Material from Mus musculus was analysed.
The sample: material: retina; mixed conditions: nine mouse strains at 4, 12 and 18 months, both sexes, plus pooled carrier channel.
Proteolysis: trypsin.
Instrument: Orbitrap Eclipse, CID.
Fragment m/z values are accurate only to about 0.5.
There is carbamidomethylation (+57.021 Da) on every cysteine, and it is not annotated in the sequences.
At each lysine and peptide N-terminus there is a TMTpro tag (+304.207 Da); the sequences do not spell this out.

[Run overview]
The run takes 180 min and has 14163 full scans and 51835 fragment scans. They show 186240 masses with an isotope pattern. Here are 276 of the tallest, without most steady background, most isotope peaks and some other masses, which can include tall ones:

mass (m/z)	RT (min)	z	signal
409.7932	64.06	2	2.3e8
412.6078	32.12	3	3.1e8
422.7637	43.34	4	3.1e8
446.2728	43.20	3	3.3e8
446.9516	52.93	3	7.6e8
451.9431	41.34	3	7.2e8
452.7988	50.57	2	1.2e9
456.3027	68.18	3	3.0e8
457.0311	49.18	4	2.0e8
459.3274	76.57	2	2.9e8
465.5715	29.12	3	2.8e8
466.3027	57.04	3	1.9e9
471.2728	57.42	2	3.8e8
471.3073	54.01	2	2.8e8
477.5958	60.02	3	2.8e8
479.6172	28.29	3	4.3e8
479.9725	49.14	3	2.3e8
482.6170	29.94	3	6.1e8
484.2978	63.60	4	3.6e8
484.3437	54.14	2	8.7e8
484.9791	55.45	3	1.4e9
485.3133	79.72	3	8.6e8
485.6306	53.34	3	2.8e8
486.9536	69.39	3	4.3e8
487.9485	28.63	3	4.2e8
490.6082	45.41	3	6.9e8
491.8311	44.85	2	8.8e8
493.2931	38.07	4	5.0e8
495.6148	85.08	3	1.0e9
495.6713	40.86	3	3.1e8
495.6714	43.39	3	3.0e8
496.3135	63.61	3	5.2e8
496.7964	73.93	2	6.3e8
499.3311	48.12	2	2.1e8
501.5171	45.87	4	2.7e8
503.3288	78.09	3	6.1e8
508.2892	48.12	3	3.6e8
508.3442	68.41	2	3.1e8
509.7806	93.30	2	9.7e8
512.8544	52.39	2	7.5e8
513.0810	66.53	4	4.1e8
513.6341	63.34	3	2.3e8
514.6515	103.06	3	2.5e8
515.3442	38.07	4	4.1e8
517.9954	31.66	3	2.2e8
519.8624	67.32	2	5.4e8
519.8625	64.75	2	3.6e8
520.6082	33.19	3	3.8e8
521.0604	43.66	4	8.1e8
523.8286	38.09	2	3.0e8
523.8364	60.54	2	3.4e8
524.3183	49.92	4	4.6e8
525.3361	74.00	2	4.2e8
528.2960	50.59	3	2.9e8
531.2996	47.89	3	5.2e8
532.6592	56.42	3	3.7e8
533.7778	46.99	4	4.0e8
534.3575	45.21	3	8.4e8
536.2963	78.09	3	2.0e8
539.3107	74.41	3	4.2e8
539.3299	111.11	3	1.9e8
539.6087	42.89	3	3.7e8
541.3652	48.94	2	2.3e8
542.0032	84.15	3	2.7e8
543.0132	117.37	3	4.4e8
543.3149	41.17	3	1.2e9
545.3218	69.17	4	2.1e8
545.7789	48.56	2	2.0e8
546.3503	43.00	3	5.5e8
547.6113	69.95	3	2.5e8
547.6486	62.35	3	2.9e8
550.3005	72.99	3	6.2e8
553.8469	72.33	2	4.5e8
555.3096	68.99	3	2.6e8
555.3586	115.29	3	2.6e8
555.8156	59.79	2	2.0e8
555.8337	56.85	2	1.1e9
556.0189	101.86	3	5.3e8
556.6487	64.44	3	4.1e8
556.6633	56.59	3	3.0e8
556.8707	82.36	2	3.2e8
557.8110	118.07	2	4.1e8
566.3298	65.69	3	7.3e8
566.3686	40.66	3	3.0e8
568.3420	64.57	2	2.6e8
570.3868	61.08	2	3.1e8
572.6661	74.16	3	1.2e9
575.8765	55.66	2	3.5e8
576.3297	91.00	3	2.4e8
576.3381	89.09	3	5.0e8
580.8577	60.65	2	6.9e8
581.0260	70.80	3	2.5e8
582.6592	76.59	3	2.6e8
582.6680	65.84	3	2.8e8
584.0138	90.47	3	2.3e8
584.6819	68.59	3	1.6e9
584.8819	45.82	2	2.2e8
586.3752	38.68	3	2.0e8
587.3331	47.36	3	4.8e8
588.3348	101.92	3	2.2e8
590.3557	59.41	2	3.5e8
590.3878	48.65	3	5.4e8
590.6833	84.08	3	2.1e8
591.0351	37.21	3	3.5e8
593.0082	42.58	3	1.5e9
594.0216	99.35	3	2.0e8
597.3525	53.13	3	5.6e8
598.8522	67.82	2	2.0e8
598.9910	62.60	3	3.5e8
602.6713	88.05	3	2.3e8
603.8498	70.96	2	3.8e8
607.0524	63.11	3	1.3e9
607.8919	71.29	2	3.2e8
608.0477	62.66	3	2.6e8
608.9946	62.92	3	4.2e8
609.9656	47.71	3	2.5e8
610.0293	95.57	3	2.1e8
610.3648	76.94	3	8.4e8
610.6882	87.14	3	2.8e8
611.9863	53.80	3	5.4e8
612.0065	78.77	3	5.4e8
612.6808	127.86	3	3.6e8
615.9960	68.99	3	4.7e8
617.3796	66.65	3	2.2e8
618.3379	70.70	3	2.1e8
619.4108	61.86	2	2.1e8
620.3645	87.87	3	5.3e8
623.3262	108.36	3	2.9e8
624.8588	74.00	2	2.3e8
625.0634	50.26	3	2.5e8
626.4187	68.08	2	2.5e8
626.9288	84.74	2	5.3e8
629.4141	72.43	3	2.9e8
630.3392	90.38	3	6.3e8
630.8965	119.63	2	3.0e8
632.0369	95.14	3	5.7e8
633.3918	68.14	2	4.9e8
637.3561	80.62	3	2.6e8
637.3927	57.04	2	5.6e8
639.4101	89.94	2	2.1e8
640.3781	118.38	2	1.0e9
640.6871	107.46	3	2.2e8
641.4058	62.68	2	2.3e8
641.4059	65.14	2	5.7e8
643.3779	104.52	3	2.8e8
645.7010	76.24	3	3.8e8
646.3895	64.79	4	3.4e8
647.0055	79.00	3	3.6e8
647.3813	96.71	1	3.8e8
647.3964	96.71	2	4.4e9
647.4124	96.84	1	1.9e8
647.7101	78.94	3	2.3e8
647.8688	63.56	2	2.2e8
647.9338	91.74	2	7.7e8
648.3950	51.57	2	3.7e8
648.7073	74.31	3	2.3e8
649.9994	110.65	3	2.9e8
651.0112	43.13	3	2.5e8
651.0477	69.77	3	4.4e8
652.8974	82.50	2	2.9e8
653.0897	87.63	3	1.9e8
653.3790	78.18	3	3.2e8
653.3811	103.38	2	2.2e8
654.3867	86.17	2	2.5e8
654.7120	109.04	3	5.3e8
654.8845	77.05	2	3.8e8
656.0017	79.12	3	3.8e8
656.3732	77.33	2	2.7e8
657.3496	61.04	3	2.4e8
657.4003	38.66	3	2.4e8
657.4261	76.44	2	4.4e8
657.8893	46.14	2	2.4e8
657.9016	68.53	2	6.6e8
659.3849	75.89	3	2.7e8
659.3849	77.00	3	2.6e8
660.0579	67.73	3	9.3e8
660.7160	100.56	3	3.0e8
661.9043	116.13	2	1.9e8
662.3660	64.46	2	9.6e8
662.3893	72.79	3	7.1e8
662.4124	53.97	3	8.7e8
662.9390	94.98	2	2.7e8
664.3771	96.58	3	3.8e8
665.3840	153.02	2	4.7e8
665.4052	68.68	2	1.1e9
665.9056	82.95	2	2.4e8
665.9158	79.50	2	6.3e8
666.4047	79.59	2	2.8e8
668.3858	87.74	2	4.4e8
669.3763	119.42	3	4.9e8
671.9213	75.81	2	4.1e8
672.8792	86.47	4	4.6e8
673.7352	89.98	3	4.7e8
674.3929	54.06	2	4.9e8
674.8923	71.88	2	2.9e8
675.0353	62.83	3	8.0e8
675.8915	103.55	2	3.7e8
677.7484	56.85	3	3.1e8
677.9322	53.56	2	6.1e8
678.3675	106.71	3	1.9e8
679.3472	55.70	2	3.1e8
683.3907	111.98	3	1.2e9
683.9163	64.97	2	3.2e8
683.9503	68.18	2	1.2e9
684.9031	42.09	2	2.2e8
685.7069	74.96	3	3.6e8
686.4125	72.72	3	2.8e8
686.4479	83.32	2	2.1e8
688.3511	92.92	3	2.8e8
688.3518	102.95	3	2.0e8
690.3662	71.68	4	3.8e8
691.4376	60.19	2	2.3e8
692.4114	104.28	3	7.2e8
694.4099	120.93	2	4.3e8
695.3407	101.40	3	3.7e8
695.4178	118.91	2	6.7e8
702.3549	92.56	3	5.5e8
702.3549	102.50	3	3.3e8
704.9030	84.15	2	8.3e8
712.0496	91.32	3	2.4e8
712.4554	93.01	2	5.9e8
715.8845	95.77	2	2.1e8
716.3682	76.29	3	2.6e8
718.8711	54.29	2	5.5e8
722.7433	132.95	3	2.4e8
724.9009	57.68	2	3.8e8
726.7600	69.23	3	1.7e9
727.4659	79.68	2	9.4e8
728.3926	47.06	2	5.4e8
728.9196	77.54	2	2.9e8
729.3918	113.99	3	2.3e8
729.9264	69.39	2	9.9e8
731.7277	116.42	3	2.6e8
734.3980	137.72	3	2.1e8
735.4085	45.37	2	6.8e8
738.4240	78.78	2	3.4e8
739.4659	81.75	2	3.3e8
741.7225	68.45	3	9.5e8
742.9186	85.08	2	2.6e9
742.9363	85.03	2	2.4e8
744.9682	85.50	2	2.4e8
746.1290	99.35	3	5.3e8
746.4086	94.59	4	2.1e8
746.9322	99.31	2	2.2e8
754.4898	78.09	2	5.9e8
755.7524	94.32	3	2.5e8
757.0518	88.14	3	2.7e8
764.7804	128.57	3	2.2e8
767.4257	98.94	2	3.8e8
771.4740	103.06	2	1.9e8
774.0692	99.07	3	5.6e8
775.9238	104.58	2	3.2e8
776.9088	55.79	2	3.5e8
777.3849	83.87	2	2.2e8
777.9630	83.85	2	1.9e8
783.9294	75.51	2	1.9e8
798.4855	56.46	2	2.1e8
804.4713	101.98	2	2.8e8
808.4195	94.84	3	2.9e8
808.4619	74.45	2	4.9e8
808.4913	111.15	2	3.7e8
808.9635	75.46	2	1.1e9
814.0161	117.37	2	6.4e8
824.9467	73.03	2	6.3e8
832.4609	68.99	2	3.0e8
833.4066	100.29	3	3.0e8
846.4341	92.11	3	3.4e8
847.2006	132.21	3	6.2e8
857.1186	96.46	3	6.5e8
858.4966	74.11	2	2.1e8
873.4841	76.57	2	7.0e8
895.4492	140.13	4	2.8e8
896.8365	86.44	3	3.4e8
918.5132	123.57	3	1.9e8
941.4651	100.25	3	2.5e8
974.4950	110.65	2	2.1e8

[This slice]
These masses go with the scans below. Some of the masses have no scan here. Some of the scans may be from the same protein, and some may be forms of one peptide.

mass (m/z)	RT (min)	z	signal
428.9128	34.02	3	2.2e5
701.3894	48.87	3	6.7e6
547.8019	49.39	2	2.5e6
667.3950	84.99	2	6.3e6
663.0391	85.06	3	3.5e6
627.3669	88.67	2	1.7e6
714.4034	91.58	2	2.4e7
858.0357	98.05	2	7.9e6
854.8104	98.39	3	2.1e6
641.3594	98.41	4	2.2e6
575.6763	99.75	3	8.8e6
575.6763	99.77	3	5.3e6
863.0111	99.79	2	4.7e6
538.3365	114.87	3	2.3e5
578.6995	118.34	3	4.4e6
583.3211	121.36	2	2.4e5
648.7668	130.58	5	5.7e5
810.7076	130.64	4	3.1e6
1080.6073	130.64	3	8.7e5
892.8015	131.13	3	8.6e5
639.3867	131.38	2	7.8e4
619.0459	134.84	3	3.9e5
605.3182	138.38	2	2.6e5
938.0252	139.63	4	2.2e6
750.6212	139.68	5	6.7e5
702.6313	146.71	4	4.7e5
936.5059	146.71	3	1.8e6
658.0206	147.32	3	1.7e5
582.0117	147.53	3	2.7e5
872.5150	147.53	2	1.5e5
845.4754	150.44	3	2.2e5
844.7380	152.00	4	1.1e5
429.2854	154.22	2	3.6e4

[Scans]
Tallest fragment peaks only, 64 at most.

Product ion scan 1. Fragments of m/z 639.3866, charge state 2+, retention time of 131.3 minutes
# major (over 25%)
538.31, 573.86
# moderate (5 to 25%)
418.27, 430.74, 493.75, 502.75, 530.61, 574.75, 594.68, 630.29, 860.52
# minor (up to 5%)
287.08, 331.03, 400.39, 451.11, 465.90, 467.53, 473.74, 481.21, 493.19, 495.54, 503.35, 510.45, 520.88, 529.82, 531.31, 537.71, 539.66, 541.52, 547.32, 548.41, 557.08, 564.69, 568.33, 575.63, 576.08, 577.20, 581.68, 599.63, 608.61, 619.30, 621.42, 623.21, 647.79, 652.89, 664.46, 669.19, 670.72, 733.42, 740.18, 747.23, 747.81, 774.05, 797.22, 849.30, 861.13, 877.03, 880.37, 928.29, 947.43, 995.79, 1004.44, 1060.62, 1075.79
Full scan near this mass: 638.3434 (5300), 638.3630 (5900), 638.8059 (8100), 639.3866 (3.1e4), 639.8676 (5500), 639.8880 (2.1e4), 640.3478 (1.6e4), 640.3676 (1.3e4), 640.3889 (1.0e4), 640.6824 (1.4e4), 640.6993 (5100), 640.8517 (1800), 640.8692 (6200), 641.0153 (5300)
Annotated peaks:
547.32 → b2
1075.79 → b8
860.52 → y9 or b5
630.29 → precursor-H2O^2
548.41 → b2 M+1
Assignment: LESIISGAAL
Posterior probability: 90%
From: Catenin alpha-1 (Ctnna1, P26231) (or a close relative)

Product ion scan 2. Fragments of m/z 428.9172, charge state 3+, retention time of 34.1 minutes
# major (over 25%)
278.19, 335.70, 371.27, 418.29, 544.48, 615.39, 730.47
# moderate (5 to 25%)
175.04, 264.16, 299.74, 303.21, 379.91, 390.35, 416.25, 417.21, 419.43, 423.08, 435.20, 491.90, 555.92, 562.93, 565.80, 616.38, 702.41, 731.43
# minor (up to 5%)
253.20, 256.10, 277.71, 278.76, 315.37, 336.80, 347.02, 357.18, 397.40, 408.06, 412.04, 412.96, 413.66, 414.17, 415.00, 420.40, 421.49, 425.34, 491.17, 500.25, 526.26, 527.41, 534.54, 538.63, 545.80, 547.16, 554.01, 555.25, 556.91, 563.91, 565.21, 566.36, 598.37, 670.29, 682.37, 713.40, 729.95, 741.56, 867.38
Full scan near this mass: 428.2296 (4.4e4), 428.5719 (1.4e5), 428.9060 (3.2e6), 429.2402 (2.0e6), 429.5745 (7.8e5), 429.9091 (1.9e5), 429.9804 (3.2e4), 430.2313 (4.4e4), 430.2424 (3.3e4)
Annotated peaks:
303.21 → y2
416.25 → y3
544.48 → y4
615.39 → y5
730.47 → y6
867.38 → y7
418.29 → b1
278.19 → b2^2
335.70 → b3^2
371.27 → b4^2
491.90 → b6^2
555.92 → b7^2
390.35 → a1
264.16 → y4-NH3^2 or y4-H2O^2
423.08 → precursor-H2O^3
419.43 → b1 M+1
616.38 → y5 M+1
731.43 → y6 M+1
Assignment: IHDAQLQR
Posterior probability: 99%
From: Aspartate--tRNA ligase, mitochondrial (Dars2, Q8BIP0)

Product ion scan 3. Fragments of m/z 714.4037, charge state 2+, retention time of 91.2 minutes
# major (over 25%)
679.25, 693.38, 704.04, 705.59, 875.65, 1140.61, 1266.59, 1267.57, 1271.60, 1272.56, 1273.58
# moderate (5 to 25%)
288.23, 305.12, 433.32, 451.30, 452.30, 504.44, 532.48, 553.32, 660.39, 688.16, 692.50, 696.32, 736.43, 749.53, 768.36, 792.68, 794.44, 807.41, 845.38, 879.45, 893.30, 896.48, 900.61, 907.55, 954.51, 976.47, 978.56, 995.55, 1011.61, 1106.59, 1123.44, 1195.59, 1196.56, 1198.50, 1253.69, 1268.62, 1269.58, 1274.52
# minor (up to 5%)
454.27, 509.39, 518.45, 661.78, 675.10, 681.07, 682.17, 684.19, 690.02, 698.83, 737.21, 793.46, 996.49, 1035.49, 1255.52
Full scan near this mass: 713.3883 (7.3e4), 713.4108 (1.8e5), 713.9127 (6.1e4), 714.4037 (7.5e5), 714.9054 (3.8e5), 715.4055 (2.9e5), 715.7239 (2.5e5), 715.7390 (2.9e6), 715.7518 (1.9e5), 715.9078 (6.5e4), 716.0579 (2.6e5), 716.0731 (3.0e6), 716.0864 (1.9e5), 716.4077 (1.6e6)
Annotated peaks:
288.23 → y2
692.50 → y6
749.53 → y7
896.48 → y8
995.55 → y9
433.32 → b1
532.48 → b2
679.25 → b3
736.43 → b4
807.41 → b5
954.51 → b6
1011.61 → b7
1140.61 → b8
1253.69 → b9
879.45 → y8-NH3
978.56 → y9-NH3
504.44 → a2
705.59 → precursor-H2O^2
996.49 → y9 M+1
Assignment: QVFGAFGEIR
Posterior probability: 99%
From: A-kinase anchoring protein 17A (Akap17a, A0AAA9WW07)

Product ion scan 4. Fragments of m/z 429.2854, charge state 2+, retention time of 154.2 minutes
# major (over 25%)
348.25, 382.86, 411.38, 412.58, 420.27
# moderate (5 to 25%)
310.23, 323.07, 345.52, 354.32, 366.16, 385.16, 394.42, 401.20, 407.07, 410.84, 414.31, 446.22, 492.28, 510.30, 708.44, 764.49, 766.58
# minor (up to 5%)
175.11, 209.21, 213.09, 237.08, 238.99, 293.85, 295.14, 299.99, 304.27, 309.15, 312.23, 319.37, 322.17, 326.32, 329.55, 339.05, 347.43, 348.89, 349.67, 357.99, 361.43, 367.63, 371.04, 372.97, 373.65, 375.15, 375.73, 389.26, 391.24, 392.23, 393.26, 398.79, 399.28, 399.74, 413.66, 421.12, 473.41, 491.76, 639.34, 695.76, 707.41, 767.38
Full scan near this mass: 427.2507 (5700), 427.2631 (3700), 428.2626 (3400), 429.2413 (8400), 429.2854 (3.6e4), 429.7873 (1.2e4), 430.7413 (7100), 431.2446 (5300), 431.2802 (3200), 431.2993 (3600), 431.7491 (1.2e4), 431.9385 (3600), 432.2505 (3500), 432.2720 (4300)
Annotated peaks: no assignments
Assignment: unknown

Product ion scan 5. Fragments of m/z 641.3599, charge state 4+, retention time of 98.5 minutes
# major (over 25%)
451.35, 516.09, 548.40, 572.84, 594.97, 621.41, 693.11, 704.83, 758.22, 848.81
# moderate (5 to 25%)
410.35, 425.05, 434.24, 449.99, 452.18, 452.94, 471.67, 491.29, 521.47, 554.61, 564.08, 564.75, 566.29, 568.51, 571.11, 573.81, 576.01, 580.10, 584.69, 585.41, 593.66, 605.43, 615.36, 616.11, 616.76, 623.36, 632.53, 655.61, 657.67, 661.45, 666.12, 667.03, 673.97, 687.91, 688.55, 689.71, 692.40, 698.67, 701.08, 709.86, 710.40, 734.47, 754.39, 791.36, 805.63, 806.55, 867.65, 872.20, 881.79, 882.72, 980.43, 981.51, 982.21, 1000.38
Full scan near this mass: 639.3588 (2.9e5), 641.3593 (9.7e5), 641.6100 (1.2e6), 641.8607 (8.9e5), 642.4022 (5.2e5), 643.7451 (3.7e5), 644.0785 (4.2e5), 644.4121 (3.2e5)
Annotated peaks:
451.35 → y1
621.41 → y3
709.86 → y11^2
791.36 → y12^2
848.81 → y13^2
754.39 → b4
872.20 → b13^2
1000.38 → b16^2
758.22 → b11-H2O^2
572.84 → b7^2 or y8^2
452.18 → y1 M+1
Assignment: STCTINYSTSLPLAQGIK
Posterior probability: 99%
From: Alpha-aminoadipic semialdehyde dehydrogenase (Aldh7a1, Q9DBF1)

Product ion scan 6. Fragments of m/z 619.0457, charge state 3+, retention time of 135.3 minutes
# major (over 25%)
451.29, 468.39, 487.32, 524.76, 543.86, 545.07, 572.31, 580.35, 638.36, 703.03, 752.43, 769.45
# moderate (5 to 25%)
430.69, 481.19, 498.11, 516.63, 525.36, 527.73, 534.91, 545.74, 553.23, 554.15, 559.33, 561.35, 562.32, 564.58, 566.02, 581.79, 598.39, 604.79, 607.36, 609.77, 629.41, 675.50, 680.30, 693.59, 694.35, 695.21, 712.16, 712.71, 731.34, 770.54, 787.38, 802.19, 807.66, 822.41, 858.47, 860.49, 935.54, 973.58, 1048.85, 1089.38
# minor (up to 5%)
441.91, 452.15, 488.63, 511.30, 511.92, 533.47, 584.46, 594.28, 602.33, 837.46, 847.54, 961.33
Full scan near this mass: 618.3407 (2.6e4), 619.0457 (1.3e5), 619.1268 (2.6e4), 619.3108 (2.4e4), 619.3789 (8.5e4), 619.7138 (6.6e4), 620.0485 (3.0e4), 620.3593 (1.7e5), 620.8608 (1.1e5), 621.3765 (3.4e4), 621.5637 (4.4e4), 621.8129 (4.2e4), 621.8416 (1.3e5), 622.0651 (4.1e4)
Annotated peaks:
451.29 → y1
598.39 → y2
769.45 → y4
441.91 → y5^2
731.34 → b4
860.49 → b5
430.69 → b5^2
973.58 → b6
487.32 → b6^2
543.86 → b7^2
572.31 → b8^2
629.41 → b9^2
703.03 → b10^2
580.35 → y2-H2O
752.43 → y4-NH3
534.91 → b7-H2O^2
452.15 → y1 M+1
770.54 → y4 M+1
Assignment: LEALELLGNFK
Posterior probability: 99%
From: Vesicle-fusing ATPase (Nsf, P46460)

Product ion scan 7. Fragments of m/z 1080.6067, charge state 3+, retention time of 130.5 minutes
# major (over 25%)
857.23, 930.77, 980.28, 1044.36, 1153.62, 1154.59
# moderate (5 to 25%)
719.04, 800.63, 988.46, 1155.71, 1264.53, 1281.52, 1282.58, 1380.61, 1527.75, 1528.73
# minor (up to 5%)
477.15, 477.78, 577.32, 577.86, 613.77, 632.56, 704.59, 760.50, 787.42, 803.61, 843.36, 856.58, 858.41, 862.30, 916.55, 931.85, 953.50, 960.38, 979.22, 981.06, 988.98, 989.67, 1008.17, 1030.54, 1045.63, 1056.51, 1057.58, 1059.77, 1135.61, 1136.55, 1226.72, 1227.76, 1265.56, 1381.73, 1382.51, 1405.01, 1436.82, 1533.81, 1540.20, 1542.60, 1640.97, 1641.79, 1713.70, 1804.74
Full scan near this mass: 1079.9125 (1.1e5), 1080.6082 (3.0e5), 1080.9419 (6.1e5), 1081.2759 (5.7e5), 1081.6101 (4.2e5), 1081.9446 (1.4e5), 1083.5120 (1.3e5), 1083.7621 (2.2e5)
Annotated peaks:
1056.51 → y9
1153.62 → y10
577.32 → y10^2
1281.52 → y11
1380.61 → y12
1527.75 → y13
1226.72 → b5
613.77 → b5^2
719.04 → b7^2
800.63 → b8^2
857.23 → b9^2
930.77 → b10^2
980.28 → b11^2
1044.36 → b12^2
1264.53 → y11-NH3
1057.58 → y9 M+1
1154.59 → y10 M+1
1227.76 → b5 M+1
1265.56 → y11-NH3 M+1
1282.58 → y11 M+1
1381.73 → y12 M+1
1528.73 → y13 M+1
Assignment: KTDLCPIYIFVQPPSLDVLEQR
Posterior probability: 99%
From: Guanylate kinase (Guk1, Q64520)

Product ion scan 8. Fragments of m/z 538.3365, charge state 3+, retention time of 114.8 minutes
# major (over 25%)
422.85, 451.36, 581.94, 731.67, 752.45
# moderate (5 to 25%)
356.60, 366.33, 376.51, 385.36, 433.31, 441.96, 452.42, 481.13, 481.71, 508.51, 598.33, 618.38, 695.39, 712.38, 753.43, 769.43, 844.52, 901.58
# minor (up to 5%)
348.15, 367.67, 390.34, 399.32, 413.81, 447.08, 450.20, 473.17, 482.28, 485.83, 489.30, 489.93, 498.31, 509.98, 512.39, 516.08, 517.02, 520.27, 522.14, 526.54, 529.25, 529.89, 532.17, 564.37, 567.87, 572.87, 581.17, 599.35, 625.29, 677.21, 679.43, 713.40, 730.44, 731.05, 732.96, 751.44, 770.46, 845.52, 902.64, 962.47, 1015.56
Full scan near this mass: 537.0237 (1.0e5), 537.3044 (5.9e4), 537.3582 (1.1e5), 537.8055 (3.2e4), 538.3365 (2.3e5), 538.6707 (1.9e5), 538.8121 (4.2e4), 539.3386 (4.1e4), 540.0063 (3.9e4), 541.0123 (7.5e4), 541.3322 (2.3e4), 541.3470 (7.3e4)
Compared with scan 6, this peptide measures about 242.13 Da lighter. The peaks in common include that scan's y1, y2, y4 and y5^2. Moved by the same mass, divided by the ion's charge: scan 6's b4 to 489.30 (b2 here), b5 to 618.38 (b3 here), b6^2 to 366.33 (b4^2 here), b7^2 to 422.85 (b5^2 here), b9^2 to 508.51 (b7^2 here).
Annotated peaks:
451.36 → y1
598.33 → y2
712.38 → y3
769.43 → y4
385.36 → y4^2
441.96 → y5^2
489.30 → b2
618.38 → b3
366.33 → b4^2
844.52 → b5
422.85 → b5^2
901.58 → b6
1015.56 → b7
508.51 → b7^2
581.94 → b8^2
695.39 → y3-NH3
752.45 → y4-NH3
433.31 → y1-H2O or y5-NH3^2
452.42 → y1 M+1
599.35 → y2 M+1
713.40 → y3 M+1
753.43 → y4-NH3 M+1
770.46 → y4 M+1
845.52 → b5 M+1
902.64 → b6 M+1
Assignment: ALELLGNFK
Posterior probability: 99%
From: Vesicle-fusing ATPase (Nsf, P46460)

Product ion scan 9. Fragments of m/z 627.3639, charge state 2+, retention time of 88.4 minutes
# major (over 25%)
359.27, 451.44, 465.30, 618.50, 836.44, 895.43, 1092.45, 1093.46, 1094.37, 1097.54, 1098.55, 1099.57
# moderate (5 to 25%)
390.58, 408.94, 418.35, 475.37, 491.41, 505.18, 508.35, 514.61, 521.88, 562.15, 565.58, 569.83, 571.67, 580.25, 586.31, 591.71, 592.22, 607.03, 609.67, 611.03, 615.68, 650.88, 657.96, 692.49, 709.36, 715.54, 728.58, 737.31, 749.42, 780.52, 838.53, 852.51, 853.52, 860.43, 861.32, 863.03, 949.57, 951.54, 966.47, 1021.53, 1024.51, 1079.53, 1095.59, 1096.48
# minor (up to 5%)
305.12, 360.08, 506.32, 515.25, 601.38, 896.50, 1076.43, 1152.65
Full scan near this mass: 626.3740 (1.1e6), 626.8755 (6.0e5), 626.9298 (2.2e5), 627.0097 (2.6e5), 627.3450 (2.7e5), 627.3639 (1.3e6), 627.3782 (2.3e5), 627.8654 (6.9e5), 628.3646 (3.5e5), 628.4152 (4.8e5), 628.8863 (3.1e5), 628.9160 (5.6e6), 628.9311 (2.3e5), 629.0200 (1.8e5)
Annotated peaks:
359.27 → y3
749.42 → y7
836.44 → y8
418.35 → b1
505.18 → b2
709.36 → b4
780.52 → b5
895.43 → b6
966.47 → b7
1079.53 → b8
618.50 → precursor-H2O^2
360.08 → y3 M+1
506.32 → b2 M+1
896.50 → b6 M+1
Assignment: LSGFADALR
Posterior probability: 99%
From: A-kinase anchoring protein 17A (Akap17a, A0AAA9WW07)

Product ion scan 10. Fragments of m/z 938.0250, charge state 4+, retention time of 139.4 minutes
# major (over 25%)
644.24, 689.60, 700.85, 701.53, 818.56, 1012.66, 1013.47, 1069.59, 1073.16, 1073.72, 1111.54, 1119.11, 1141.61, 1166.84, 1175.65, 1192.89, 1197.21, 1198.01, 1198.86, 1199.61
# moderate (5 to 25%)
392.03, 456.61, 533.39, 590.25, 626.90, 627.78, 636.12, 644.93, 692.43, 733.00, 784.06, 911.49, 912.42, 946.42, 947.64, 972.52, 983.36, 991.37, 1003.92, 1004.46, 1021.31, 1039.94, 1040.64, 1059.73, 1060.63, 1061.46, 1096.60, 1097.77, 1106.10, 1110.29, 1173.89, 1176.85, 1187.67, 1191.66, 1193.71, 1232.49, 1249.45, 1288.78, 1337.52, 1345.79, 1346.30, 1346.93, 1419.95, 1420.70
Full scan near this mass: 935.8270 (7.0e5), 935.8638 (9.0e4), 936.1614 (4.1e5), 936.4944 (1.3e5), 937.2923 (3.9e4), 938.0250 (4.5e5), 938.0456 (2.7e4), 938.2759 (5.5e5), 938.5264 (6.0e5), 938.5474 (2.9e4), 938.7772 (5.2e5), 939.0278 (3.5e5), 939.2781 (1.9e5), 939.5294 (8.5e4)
Annotated peaks:
392.03 → y7^2
911.49 → y8
456.61 → y8^2
626.90 → y11^2
733.00 → y13^2
1012.66 → y18^2
1119.11 → y20^2
1175.65 → y21^2
784.06 → y21^3
1288.78 → y23^2
1345.79 → y24^2
1021.31 → y27^3
1073.16 → y29^3
1111.54 → y30^3
533.39 → b2
590.25 → b3
689.60 → b4
818.56 → b5
946.42 → b6
1059.73 → b7
1191.66 → b19^2
1249.45 → b20^2
1419.95 → b23^2
Assignment: IDGVEQLNNILVIGMTNRPDLIDEALLRPGR
Posterior probability: 99%
From: Vesicle-fusing ATPase (Nsf, P46460)

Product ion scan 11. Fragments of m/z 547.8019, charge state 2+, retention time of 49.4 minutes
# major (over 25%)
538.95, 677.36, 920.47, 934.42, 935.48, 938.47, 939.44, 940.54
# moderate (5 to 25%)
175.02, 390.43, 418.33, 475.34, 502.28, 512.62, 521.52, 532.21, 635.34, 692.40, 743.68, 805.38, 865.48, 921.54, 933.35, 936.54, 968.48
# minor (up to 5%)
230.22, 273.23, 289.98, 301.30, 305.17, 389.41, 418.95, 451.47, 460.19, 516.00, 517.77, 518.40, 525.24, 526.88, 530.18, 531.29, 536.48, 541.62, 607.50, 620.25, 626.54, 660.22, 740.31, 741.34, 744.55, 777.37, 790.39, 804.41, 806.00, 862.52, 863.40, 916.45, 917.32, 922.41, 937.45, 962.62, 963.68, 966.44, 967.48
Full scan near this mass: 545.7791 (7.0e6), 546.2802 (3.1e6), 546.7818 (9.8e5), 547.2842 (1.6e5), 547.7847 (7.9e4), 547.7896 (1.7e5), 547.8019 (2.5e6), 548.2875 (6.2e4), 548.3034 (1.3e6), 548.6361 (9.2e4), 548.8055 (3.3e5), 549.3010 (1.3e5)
Annotated peaks:
175.02 → y1
460.19 → y4
677.36 → y6
418.33 → b1
475.34 → b2
635.34 → b3
692.40 → b4
805.38 → b5
920.47 → b6
660.22 → y6-NH3
390.43 → a1
538.95 → precursor-H2O^2
921.54 → b6 M+1
Assignment: IGCGLDR
Posterior probability: 99%
From: ADP-ribose glycohydrolase OARD1 (Oard1, Q8R5F3)

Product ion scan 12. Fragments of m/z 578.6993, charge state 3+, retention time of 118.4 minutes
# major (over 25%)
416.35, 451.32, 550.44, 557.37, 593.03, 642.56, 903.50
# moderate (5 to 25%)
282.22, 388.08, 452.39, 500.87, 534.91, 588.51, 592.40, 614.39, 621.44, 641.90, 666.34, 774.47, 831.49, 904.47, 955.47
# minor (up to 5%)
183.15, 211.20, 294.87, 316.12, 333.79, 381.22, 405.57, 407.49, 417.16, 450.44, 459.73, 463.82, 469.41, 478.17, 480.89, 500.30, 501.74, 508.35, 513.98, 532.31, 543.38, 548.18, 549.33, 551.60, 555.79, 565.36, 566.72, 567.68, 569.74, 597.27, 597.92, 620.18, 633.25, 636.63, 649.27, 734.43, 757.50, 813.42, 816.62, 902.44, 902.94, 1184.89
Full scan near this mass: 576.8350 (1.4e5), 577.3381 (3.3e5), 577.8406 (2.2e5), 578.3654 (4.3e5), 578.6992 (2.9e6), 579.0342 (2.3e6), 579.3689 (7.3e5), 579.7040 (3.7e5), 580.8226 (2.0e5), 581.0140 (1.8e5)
Annotated peaks:
451.32 → y1
550.44 → y2
621.44 → y3
831.49 → y5
416.35 → y5^2
480.89 → y6^2
588.51 → b3
774.47 → b4
388.08 → b4^2
903.50 → b5
500.87 → b6^2
557.37 → b7^2
593.03 → b8^2
642.56 → b9^2
532.31 → y2-H2O
551.60 → y2 M+1
904.47 → b5 M+1
Assignment: LGIWEPLAVK
Posterior probability: 99%
From: T-complex protein 1 subunit gamma (Cct3, P80318)

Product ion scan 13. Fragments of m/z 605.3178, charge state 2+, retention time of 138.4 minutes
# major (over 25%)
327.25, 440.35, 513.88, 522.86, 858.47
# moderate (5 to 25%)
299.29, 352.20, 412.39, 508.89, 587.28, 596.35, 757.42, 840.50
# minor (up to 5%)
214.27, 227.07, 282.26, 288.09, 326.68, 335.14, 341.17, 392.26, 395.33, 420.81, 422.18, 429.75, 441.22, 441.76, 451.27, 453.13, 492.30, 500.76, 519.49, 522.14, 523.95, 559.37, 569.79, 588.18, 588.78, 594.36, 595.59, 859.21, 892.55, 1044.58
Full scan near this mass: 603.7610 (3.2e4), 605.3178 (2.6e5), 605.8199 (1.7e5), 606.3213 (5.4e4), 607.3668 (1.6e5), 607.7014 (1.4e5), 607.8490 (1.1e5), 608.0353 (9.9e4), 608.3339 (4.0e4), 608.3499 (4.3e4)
Annotated peaks:
352.20 → y2
453.13 → y3
594.36 → b3
757.42 → b4
858.47 → b5
1044.58 → b6
335.14 → y2-NH3
840.50 → b5-H2O
596.35 → precursor-H2O^2
Assignment: AFAYTWF
Posterior probability: 98%
From: Isoform 2 of Nuclear factor 1 C-type (Nfic, P70255-2) (or a close relative)

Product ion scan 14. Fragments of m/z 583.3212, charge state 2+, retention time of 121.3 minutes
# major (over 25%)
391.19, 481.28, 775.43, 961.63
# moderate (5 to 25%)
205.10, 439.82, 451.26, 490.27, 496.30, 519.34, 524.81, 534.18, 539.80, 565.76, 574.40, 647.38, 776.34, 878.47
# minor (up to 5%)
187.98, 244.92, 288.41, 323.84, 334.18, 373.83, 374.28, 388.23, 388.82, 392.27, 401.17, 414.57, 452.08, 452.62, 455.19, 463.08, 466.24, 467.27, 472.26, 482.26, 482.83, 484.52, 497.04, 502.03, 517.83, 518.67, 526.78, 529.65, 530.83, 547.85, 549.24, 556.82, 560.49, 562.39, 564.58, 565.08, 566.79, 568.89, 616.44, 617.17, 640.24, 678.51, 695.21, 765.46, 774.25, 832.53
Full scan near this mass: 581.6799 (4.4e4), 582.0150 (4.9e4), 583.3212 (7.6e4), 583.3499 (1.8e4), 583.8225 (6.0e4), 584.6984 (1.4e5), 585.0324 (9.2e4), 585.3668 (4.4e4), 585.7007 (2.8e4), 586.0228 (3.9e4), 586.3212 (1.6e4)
Annotated peaks:
205.10 → y1
391.19 → y2
519.34 → y3
534.18 → b3
647.38 → b4
775.43 → b5
961.63 → b6
574.40 → precursor-H2O^2
392.27 → y2 M+1
776.34 → b5 M+1
Assignment: TGALQWW
Posterior probability: 98%
From: Tectonin beta-propeller repeat-containing protein 1 (Tecpr1, Q80VP0)

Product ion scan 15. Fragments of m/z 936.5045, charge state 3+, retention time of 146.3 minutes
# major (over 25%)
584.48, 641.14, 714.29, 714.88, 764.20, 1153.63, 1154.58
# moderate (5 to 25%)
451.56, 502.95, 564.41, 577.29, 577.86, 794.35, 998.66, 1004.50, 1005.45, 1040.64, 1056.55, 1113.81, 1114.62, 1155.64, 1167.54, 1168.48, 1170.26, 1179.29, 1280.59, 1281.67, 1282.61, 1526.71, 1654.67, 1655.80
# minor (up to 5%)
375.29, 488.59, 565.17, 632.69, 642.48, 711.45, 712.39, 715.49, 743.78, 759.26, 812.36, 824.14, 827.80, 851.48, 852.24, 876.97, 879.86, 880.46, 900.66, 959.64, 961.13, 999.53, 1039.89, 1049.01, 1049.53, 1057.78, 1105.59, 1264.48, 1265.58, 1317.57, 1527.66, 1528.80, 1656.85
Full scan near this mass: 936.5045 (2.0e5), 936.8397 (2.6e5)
Against scan 7, this peptide measures about 432.31 Da lighter. Recurring here: that scan's y9, y10, y10^2 and y11. Shifted by that mass, divided by the ion's charge: that scan's b5 to 794.35 (b4 here), b7^2 to 502.95 (b6^2 here), b8^2 to 584.48 (b7^2 here), b10^2 to 714.29 (b9^2 here).
Annotated peaks:
759.26 → y6
1056.55 → y9
1153.63 → y10
577.29 → y10^2
1281.67 → y11
641.14 → y11^2
794.35 → b4
1004.50 → b6
502.95 → b6^2
1167.54 → b7
584.48 → b7^2
1280.59 → b8
714.29 → b9^2
1526.71 → b10
998.66 → y17-H2O^2
764.20 → b10^2 or y13^2
1005.45 → b6 M+1
1154.58 → y10 M+1
1168.48 → b7 M+1
1282.61 → y11 M+1
Assignment: TDLCPIYIFVQPPSLDVLEQR
Posterior probability: 90%
From: Guanylate kinase (Guk1, Q64520)

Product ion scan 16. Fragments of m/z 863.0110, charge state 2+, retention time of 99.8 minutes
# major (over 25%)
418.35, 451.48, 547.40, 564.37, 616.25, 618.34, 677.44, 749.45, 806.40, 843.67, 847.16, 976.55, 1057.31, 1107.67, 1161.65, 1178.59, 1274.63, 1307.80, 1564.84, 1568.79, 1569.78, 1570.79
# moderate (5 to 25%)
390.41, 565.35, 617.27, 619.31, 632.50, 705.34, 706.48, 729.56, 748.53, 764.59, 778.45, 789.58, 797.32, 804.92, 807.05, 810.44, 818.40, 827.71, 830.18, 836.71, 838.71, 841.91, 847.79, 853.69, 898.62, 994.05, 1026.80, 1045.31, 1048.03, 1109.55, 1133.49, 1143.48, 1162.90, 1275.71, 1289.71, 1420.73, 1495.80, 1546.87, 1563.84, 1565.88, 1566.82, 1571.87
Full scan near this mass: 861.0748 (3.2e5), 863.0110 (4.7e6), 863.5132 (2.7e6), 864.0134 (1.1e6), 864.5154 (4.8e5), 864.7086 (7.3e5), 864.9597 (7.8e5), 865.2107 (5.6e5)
Annotated peaks:
451.48 → y1
564.37 → y2
677.44 → y3
764.59 → y4
976.55 → y6
1107.67 → y7
1178.59 → y8
1307.80 → y9
418.35 → b1
547.40 → b2
618.34 → b3
749.45 → b4
1161.65 → b8
1274.63 → b9
1289.71 → y9-H2O
1143.48 → b8-H2O
390.41 → a1
565.35 → y2 M+1
619.31 → b3 M+1
1275.71 → b9 M+1
Assignment: IEAMDPSILK
Posterior probability: 99%
From: Vesicle-fusing ATPase (Nsf, P46460)

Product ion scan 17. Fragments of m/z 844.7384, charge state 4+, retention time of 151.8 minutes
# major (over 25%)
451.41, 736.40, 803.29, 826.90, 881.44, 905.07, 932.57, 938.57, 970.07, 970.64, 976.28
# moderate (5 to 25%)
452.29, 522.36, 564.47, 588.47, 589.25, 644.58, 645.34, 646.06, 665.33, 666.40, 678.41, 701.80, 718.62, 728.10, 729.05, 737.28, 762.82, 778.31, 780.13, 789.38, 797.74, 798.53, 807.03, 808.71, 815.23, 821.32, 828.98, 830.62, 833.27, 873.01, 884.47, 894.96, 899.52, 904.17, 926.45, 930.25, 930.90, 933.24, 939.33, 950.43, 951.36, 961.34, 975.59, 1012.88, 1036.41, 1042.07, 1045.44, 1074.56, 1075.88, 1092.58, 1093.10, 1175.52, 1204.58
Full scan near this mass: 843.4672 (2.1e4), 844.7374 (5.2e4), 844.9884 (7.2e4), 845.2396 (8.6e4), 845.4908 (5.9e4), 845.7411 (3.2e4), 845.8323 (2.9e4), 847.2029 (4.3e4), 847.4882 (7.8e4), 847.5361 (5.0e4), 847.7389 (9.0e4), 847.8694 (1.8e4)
Annotated peaks:
451.41 → y1
564.47 → y2
665.33 → y3
736.40 → y4
899.52 → y5
970.64 → y6
588.47 → b3
1175.52 → b8
718.62 → y4-H2O
830.62 → b5-H2O
452.29 → y1 M+1
737.28 → y4 M+1
Assignment: EPGLFDLVIINDDLDKAYATLK
Posterior probability: 90%
From: Guanylate kinase (Guk1, Q64520)

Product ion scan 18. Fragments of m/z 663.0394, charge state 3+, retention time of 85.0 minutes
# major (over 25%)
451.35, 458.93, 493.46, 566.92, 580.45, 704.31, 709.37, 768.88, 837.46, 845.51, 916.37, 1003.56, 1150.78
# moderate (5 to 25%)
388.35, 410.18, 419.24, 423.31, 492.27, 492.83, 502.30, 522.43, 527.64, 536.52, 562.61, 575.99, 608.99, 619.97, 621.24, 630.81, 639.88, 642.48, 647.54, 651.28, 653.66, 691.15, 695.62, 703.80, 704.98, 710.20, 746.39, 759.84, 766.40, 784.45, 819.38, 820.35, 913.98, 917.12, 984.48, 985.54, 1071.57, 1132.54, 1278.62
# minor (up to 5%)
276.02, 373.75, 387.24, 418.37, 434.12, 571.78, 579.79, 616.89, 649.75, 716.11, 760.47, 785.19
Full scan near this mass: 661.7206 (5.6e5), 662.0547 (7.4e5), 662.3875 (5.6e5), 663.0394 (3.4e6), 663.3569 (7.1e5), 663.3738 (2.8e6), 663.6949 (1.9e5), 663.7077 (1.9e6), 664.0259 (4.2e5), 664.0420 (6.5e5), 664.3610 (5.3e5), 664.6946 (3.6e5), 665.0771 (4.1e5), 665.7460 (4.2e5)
Annotated peaks:
451.35 → y1
580.45 → y2
709.37 → y3
837.46 → y4
419.24 → y4^2
984.48 → y5
492.83 → y5^2
1071.57 → y6
536.52 → y6^2
571.78 → y7^2
621.24 → y8^2
418.37 → b1
746.39 → b4
845.51 → b5
423.31 → b5^2
458.93 → b6^2
1003.56 → b7
502.30 → b7^2
1150.78 → b8
575.99 → b8^2
1278.62 → b9
639.88 → b9^2
704.31 → b10^2
768.88 → b11^2
819.38 → y4-H2O
985.54 → b7-H2O
493.46 → b7-H2O^2
1132.54 → b8-H2O
566.92 → b8-H2O^2
630.81 → b9-H2O^2
759.84 → b11-H2O^2
710.20 → y3 M+1
Assignment: IAEQVASFQEEK
Posterior probability: 99%
From: Catenin alpha-1 (Ctnna1, P26231)

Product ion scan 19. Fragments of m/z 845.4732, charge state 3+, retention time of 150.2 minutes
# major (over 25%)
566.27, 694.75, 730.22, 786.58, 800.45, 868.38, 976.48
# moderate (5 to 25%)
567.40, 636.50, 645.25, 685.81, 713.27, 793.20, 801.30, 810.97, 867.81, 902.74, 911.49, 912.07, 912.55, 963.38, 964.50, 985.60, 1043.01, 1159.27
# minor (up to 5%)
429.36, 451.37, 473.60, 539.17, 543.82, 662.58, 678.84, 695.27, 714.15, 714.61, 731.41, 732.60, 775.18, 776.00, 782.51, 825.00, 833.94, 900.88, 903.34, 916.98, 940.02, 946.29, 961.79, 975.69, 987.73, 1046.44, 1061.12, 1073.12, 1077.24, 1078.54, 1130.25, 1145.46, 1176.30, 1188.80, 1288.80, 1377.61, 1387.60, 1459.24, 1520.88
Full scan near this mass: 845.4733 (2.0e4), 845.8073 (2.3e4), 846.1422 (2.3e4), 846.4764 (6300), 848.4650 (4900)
Annotated peaks:
566.27 → y2
713.27 → y3
800.45 → y4
963.38 → y5
1046.44 → b8
1387.60 → b11
694.75 → b11^2
730.22 → b12^2
786.58 → b13^2
868.38 → b14^2
911.49 → b15^2
695.27 → y3-H2O
902.74 → b15-H2O^2 or b15-NH3^2
976.48 → b16-H2O^2 or b16-NH3^2
567.40 → y2 M+1
714.15 → y3 M+1
801.30 → y4 M+1
964.50 → y5 M+1
Assignment: AGLSIGQDIEVALYSFDK
Posterior probability: 99%
From: Vesicle-fusing ATPase (Nsf, P46460)

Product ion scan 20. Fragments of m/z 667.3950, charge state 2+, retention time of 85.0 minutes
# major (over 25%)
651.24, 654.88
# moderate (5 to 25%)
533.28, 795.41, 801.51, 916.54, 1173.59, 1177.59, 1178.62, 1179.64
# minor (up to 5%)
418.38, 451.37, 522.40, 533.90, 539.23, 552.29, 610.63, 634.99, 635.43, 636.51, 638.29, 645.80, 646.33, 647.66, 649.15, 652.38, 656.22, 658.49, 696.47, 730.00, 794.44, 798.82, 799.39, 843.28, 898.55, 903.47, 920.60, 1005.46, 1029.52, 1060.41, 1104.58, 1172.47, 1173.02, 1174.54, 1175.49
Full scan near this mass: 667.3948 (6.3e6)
Annotated peaks:
539.23 → y5
801.51 → y7
916.54 → y8
418.38 → b1
533.28 → b2
795.41 → b4
1005.46 → b6
658.49 → precursor-H2O^2
Assignment: LDYVPIGPR
Posterior probability: 85%
Also possible: anything else, 15%
From: Vesicle-fusing ATPase (Nsf, P46460)

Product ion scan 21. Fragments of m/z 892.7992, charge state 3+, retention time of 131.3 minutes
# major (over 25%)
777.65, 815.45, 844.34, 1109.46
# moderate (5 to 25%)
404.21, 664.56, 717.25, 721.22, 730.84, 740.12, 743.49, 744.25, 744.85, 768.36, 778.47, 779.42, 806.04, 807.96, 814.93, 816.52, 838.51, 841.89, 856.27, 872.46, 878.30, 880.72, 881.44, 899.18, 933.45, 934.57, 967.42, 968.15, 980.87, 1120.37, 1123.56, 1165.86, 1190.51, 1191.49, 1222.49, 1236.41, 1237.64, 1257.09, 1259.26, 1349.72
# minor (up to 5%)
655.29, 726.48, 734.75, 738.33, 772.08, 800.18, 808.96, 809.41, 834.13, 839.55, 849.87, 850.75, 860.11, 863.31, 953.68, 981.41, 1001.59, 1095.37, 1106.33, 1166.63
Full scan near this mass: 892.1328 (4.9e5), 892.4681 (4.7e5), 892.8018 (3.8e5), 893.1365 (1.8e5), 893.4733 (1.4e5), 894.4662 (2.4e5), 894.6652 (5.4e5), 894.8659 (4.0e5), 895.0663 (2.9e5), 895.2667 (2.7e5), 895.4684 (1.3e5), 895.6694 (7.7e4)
Annotated peaks:
743.49 → y6
1123.56 → y9
1349.72 → y11
872.46 → y14^2
404.21 → b1
717.25 → b4
933.45 → b6
1190.51 → b8
664.56 → b9^2
721.22 → b10^2
841.89 → b12^2
899.18 → b13^2
967.42 → b14^2
1109.46 → b16^2
1165.86 → b17^2
1222.49 → b18^2
815.45 → b18^3
844.34 → b19^3
768.36 → b11-H2O^2
777.65 → b11^2 or b17^3
1257.09 → b19-NH3^2 or b19-H2O^2
934.57 → b6 M+1
1191.49 → b8 M+1
Assignment: VTPDTDWAHLLQDHPWLLSQ
Posterior probability: 99%
From: ATP-citrate synthase (Acly, Q91V92)

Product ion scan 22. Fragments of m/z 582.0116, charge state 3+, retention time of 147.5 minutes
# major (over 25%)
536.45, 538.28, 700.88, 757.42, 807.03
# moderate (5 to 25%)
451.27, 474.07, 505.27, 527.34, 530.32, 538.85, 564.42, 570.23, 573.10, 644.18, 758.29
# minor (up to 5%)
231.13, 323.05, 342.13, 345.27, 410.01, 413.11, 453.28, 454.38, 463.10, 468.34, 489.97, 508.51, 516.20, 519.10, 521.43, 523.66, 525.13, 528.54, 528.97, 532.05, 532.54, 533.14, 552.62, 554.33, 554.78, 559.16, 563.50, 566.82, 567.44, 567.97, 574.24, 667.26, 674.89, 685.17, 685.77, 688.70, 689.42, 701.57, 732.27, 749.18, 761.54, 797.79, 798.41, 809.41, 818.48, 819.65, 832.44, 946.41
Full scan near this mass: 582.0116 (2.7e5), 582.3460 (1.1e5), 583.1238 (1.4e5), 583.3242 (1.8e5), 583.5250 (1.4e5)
Annotated peaks:
231.13 → y2
798.41 → y7
689.42 → b4
530.32 → b7^2
700.88 → b10^2
757.42 → b11^2
807.03 → b12^2
554.33 → y5-NH3
521.43 → b7-H2O^2
505.27 → a2
Assignment: IDGVEQLNNILVI
Posterior probability: 90%
From: Vesicle-fusing ATPase (Nsf, P46460)

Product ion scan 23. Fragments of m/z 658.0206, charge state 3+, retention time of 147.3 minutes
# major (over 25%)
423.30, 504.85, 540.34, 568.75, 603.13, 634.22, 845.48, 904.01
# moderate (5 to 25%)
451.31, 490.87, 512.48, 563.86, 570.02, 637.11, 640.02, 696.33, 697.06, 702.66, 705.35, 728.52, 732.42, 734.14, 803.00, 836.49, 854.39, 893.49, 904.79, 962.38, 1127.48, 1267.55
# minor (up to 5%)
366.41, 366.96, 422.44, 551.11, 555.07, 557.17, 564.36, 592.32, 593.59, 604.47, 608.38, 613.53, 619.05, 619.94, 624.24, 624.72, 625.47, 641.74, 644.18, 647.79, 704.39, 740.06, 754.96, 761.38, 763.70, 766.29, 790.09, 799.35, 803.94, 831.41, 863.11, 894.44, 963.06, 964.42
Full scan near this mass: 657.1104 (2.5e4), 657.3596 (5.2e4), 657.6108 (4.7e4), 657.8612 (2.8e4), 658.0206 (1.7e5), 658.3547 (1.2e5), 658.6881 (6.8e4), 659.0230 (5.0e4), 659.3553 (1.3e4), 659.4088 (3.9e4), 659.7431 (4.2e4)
Annotated peaks:
608.38 → y5
705.35 → y6
836.49 → y7
893.49 → y8
964.42 → y9
1127.48 → y10
732.42 → b4
845.48 → b5
423.30 → b5^2
504.85 → b6^2
540.34 → b7^2
568.75 → b8^2
1267.55 → b9
634.22 → b9^2
790.09 → b12^2
854.39 → b13^2
904.01 → b14^2
704.39 → a4
894.44 → y8 M+1
Assignment: GQELIYAGMPITEVF
Posterior probability: 90%
From: ATP-citrate synthase (Acly, Q91V92)

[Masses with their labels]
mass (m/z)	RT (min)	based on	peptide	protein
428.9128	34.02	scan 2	IHDAQLQR	Dars2
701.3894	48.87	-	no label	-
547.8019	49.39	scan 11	IGCGLDR	Oard1
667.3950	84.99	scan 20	LDYVPIGPR	Nsf
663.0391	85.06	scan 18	IAEQVASFQEEK	Ctnna1
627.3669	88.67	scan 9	LSGFADALR	Akap17a
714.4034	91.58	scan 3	QVFGAFGEIR	Akap17a
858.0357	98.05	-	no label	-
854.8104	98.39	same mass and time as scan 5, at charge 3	STCTINYSTSLPLAQGIK	Aldh7a1
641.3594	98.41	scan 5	STCTINYSTSLPLAQGIK	Aldh7a1
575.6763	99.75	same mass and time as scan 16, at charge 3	IEAMDPSILK	Nsf
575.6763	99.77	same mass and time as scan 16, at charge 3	IEAMDPSILK	Nsf
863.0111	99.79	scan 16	IEAMDPSILK	Nsf
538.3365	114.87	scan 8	ALELLGNFK	Nsf
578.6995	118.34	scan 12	LGIWEPLAVK	Cct3
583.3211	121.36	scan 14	TGALQWW	Tecpr1
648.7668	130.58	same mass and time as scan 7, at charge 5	KTDLCPIYIFVQPPSLDVLEQR	Guk1
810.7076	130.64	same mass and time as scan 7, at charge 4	KTDLCPIYIFVQPPSLDVLEQR	Guk1
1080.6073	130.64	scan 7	KTDLCPIYIFVQPPSLDVLEQR	Guk1
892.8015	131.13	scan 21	VTPDTDWAHLLQDHPWLLSQ	Acly
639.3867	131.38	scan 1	LESIISGAAL	Ctnna1 (or a close relative)
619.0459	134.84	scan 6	LEALELLGNFK	Nsf
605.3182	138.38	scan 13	AFAYTWF	Nfic (or a close relative)
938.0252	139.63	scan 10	IDGVEQLNNILVIGMTNRPDLIDEALLRPGR	Nsf
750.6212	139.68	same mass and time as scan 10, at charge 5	IDGVEQLNNILVIGMTNRPDLIDEALLRPGR	Nsf
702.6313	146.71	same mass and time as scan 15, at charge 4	TDLCPIYIFVQPPSLDVLEQR	Guk1
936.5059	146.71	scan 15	TDLCPIYIFVQPPSLDVLEQR	Guk1
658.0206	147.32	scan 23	GQELIYAGMPITEVF	Acly
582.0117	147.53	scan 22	IDGVEQLNNILVI	Nsf
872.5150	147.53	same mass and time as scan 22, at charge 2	IDGVEQLNNILVI	Nsf
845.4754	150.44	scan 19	AGLSIGQDIEVALYSFDK	Nsf
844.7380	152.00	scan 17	EPGLFDLVIINDDLDKAYATLK	Guk1
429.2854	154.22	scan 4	no label	-

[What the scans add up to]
- Scans 1 and 18: 2 peptides of Catenin alpha-1 (Ctnna1, P26231). These scans cover residues 309-318 and 684-695 of its 906 residues. 1 of the peptides could also come from a close relative.
- Scans 3 and 9: 2 peptides of A-kinase anchoring protein 17A (Akap17a, A0AAA9WW07). These scans cover residues 105-113 and 232-241 of its 717 residues.
- Scans 6, 8, 10, 16, 19, 20 and 22: 7 peptides of Vesicle-fusing ATPase (Nsf, P46460). These scans cover residues 70-87, 152-161, 358-388, 609-617 and 677-687 of its 744 residues.
- Scans 7, 15 and 17: 3 peptides of Guanylate kinase (Guk1, Q64520). These scans cover residues 112-133 and 161-182 of its 198 residues.
- Scans 21 and 23: 2 peptides of ATP-citrate synthase (Acly, Q91V92). These scans cover residues 34-53 and 839-853 of its 1091 residues.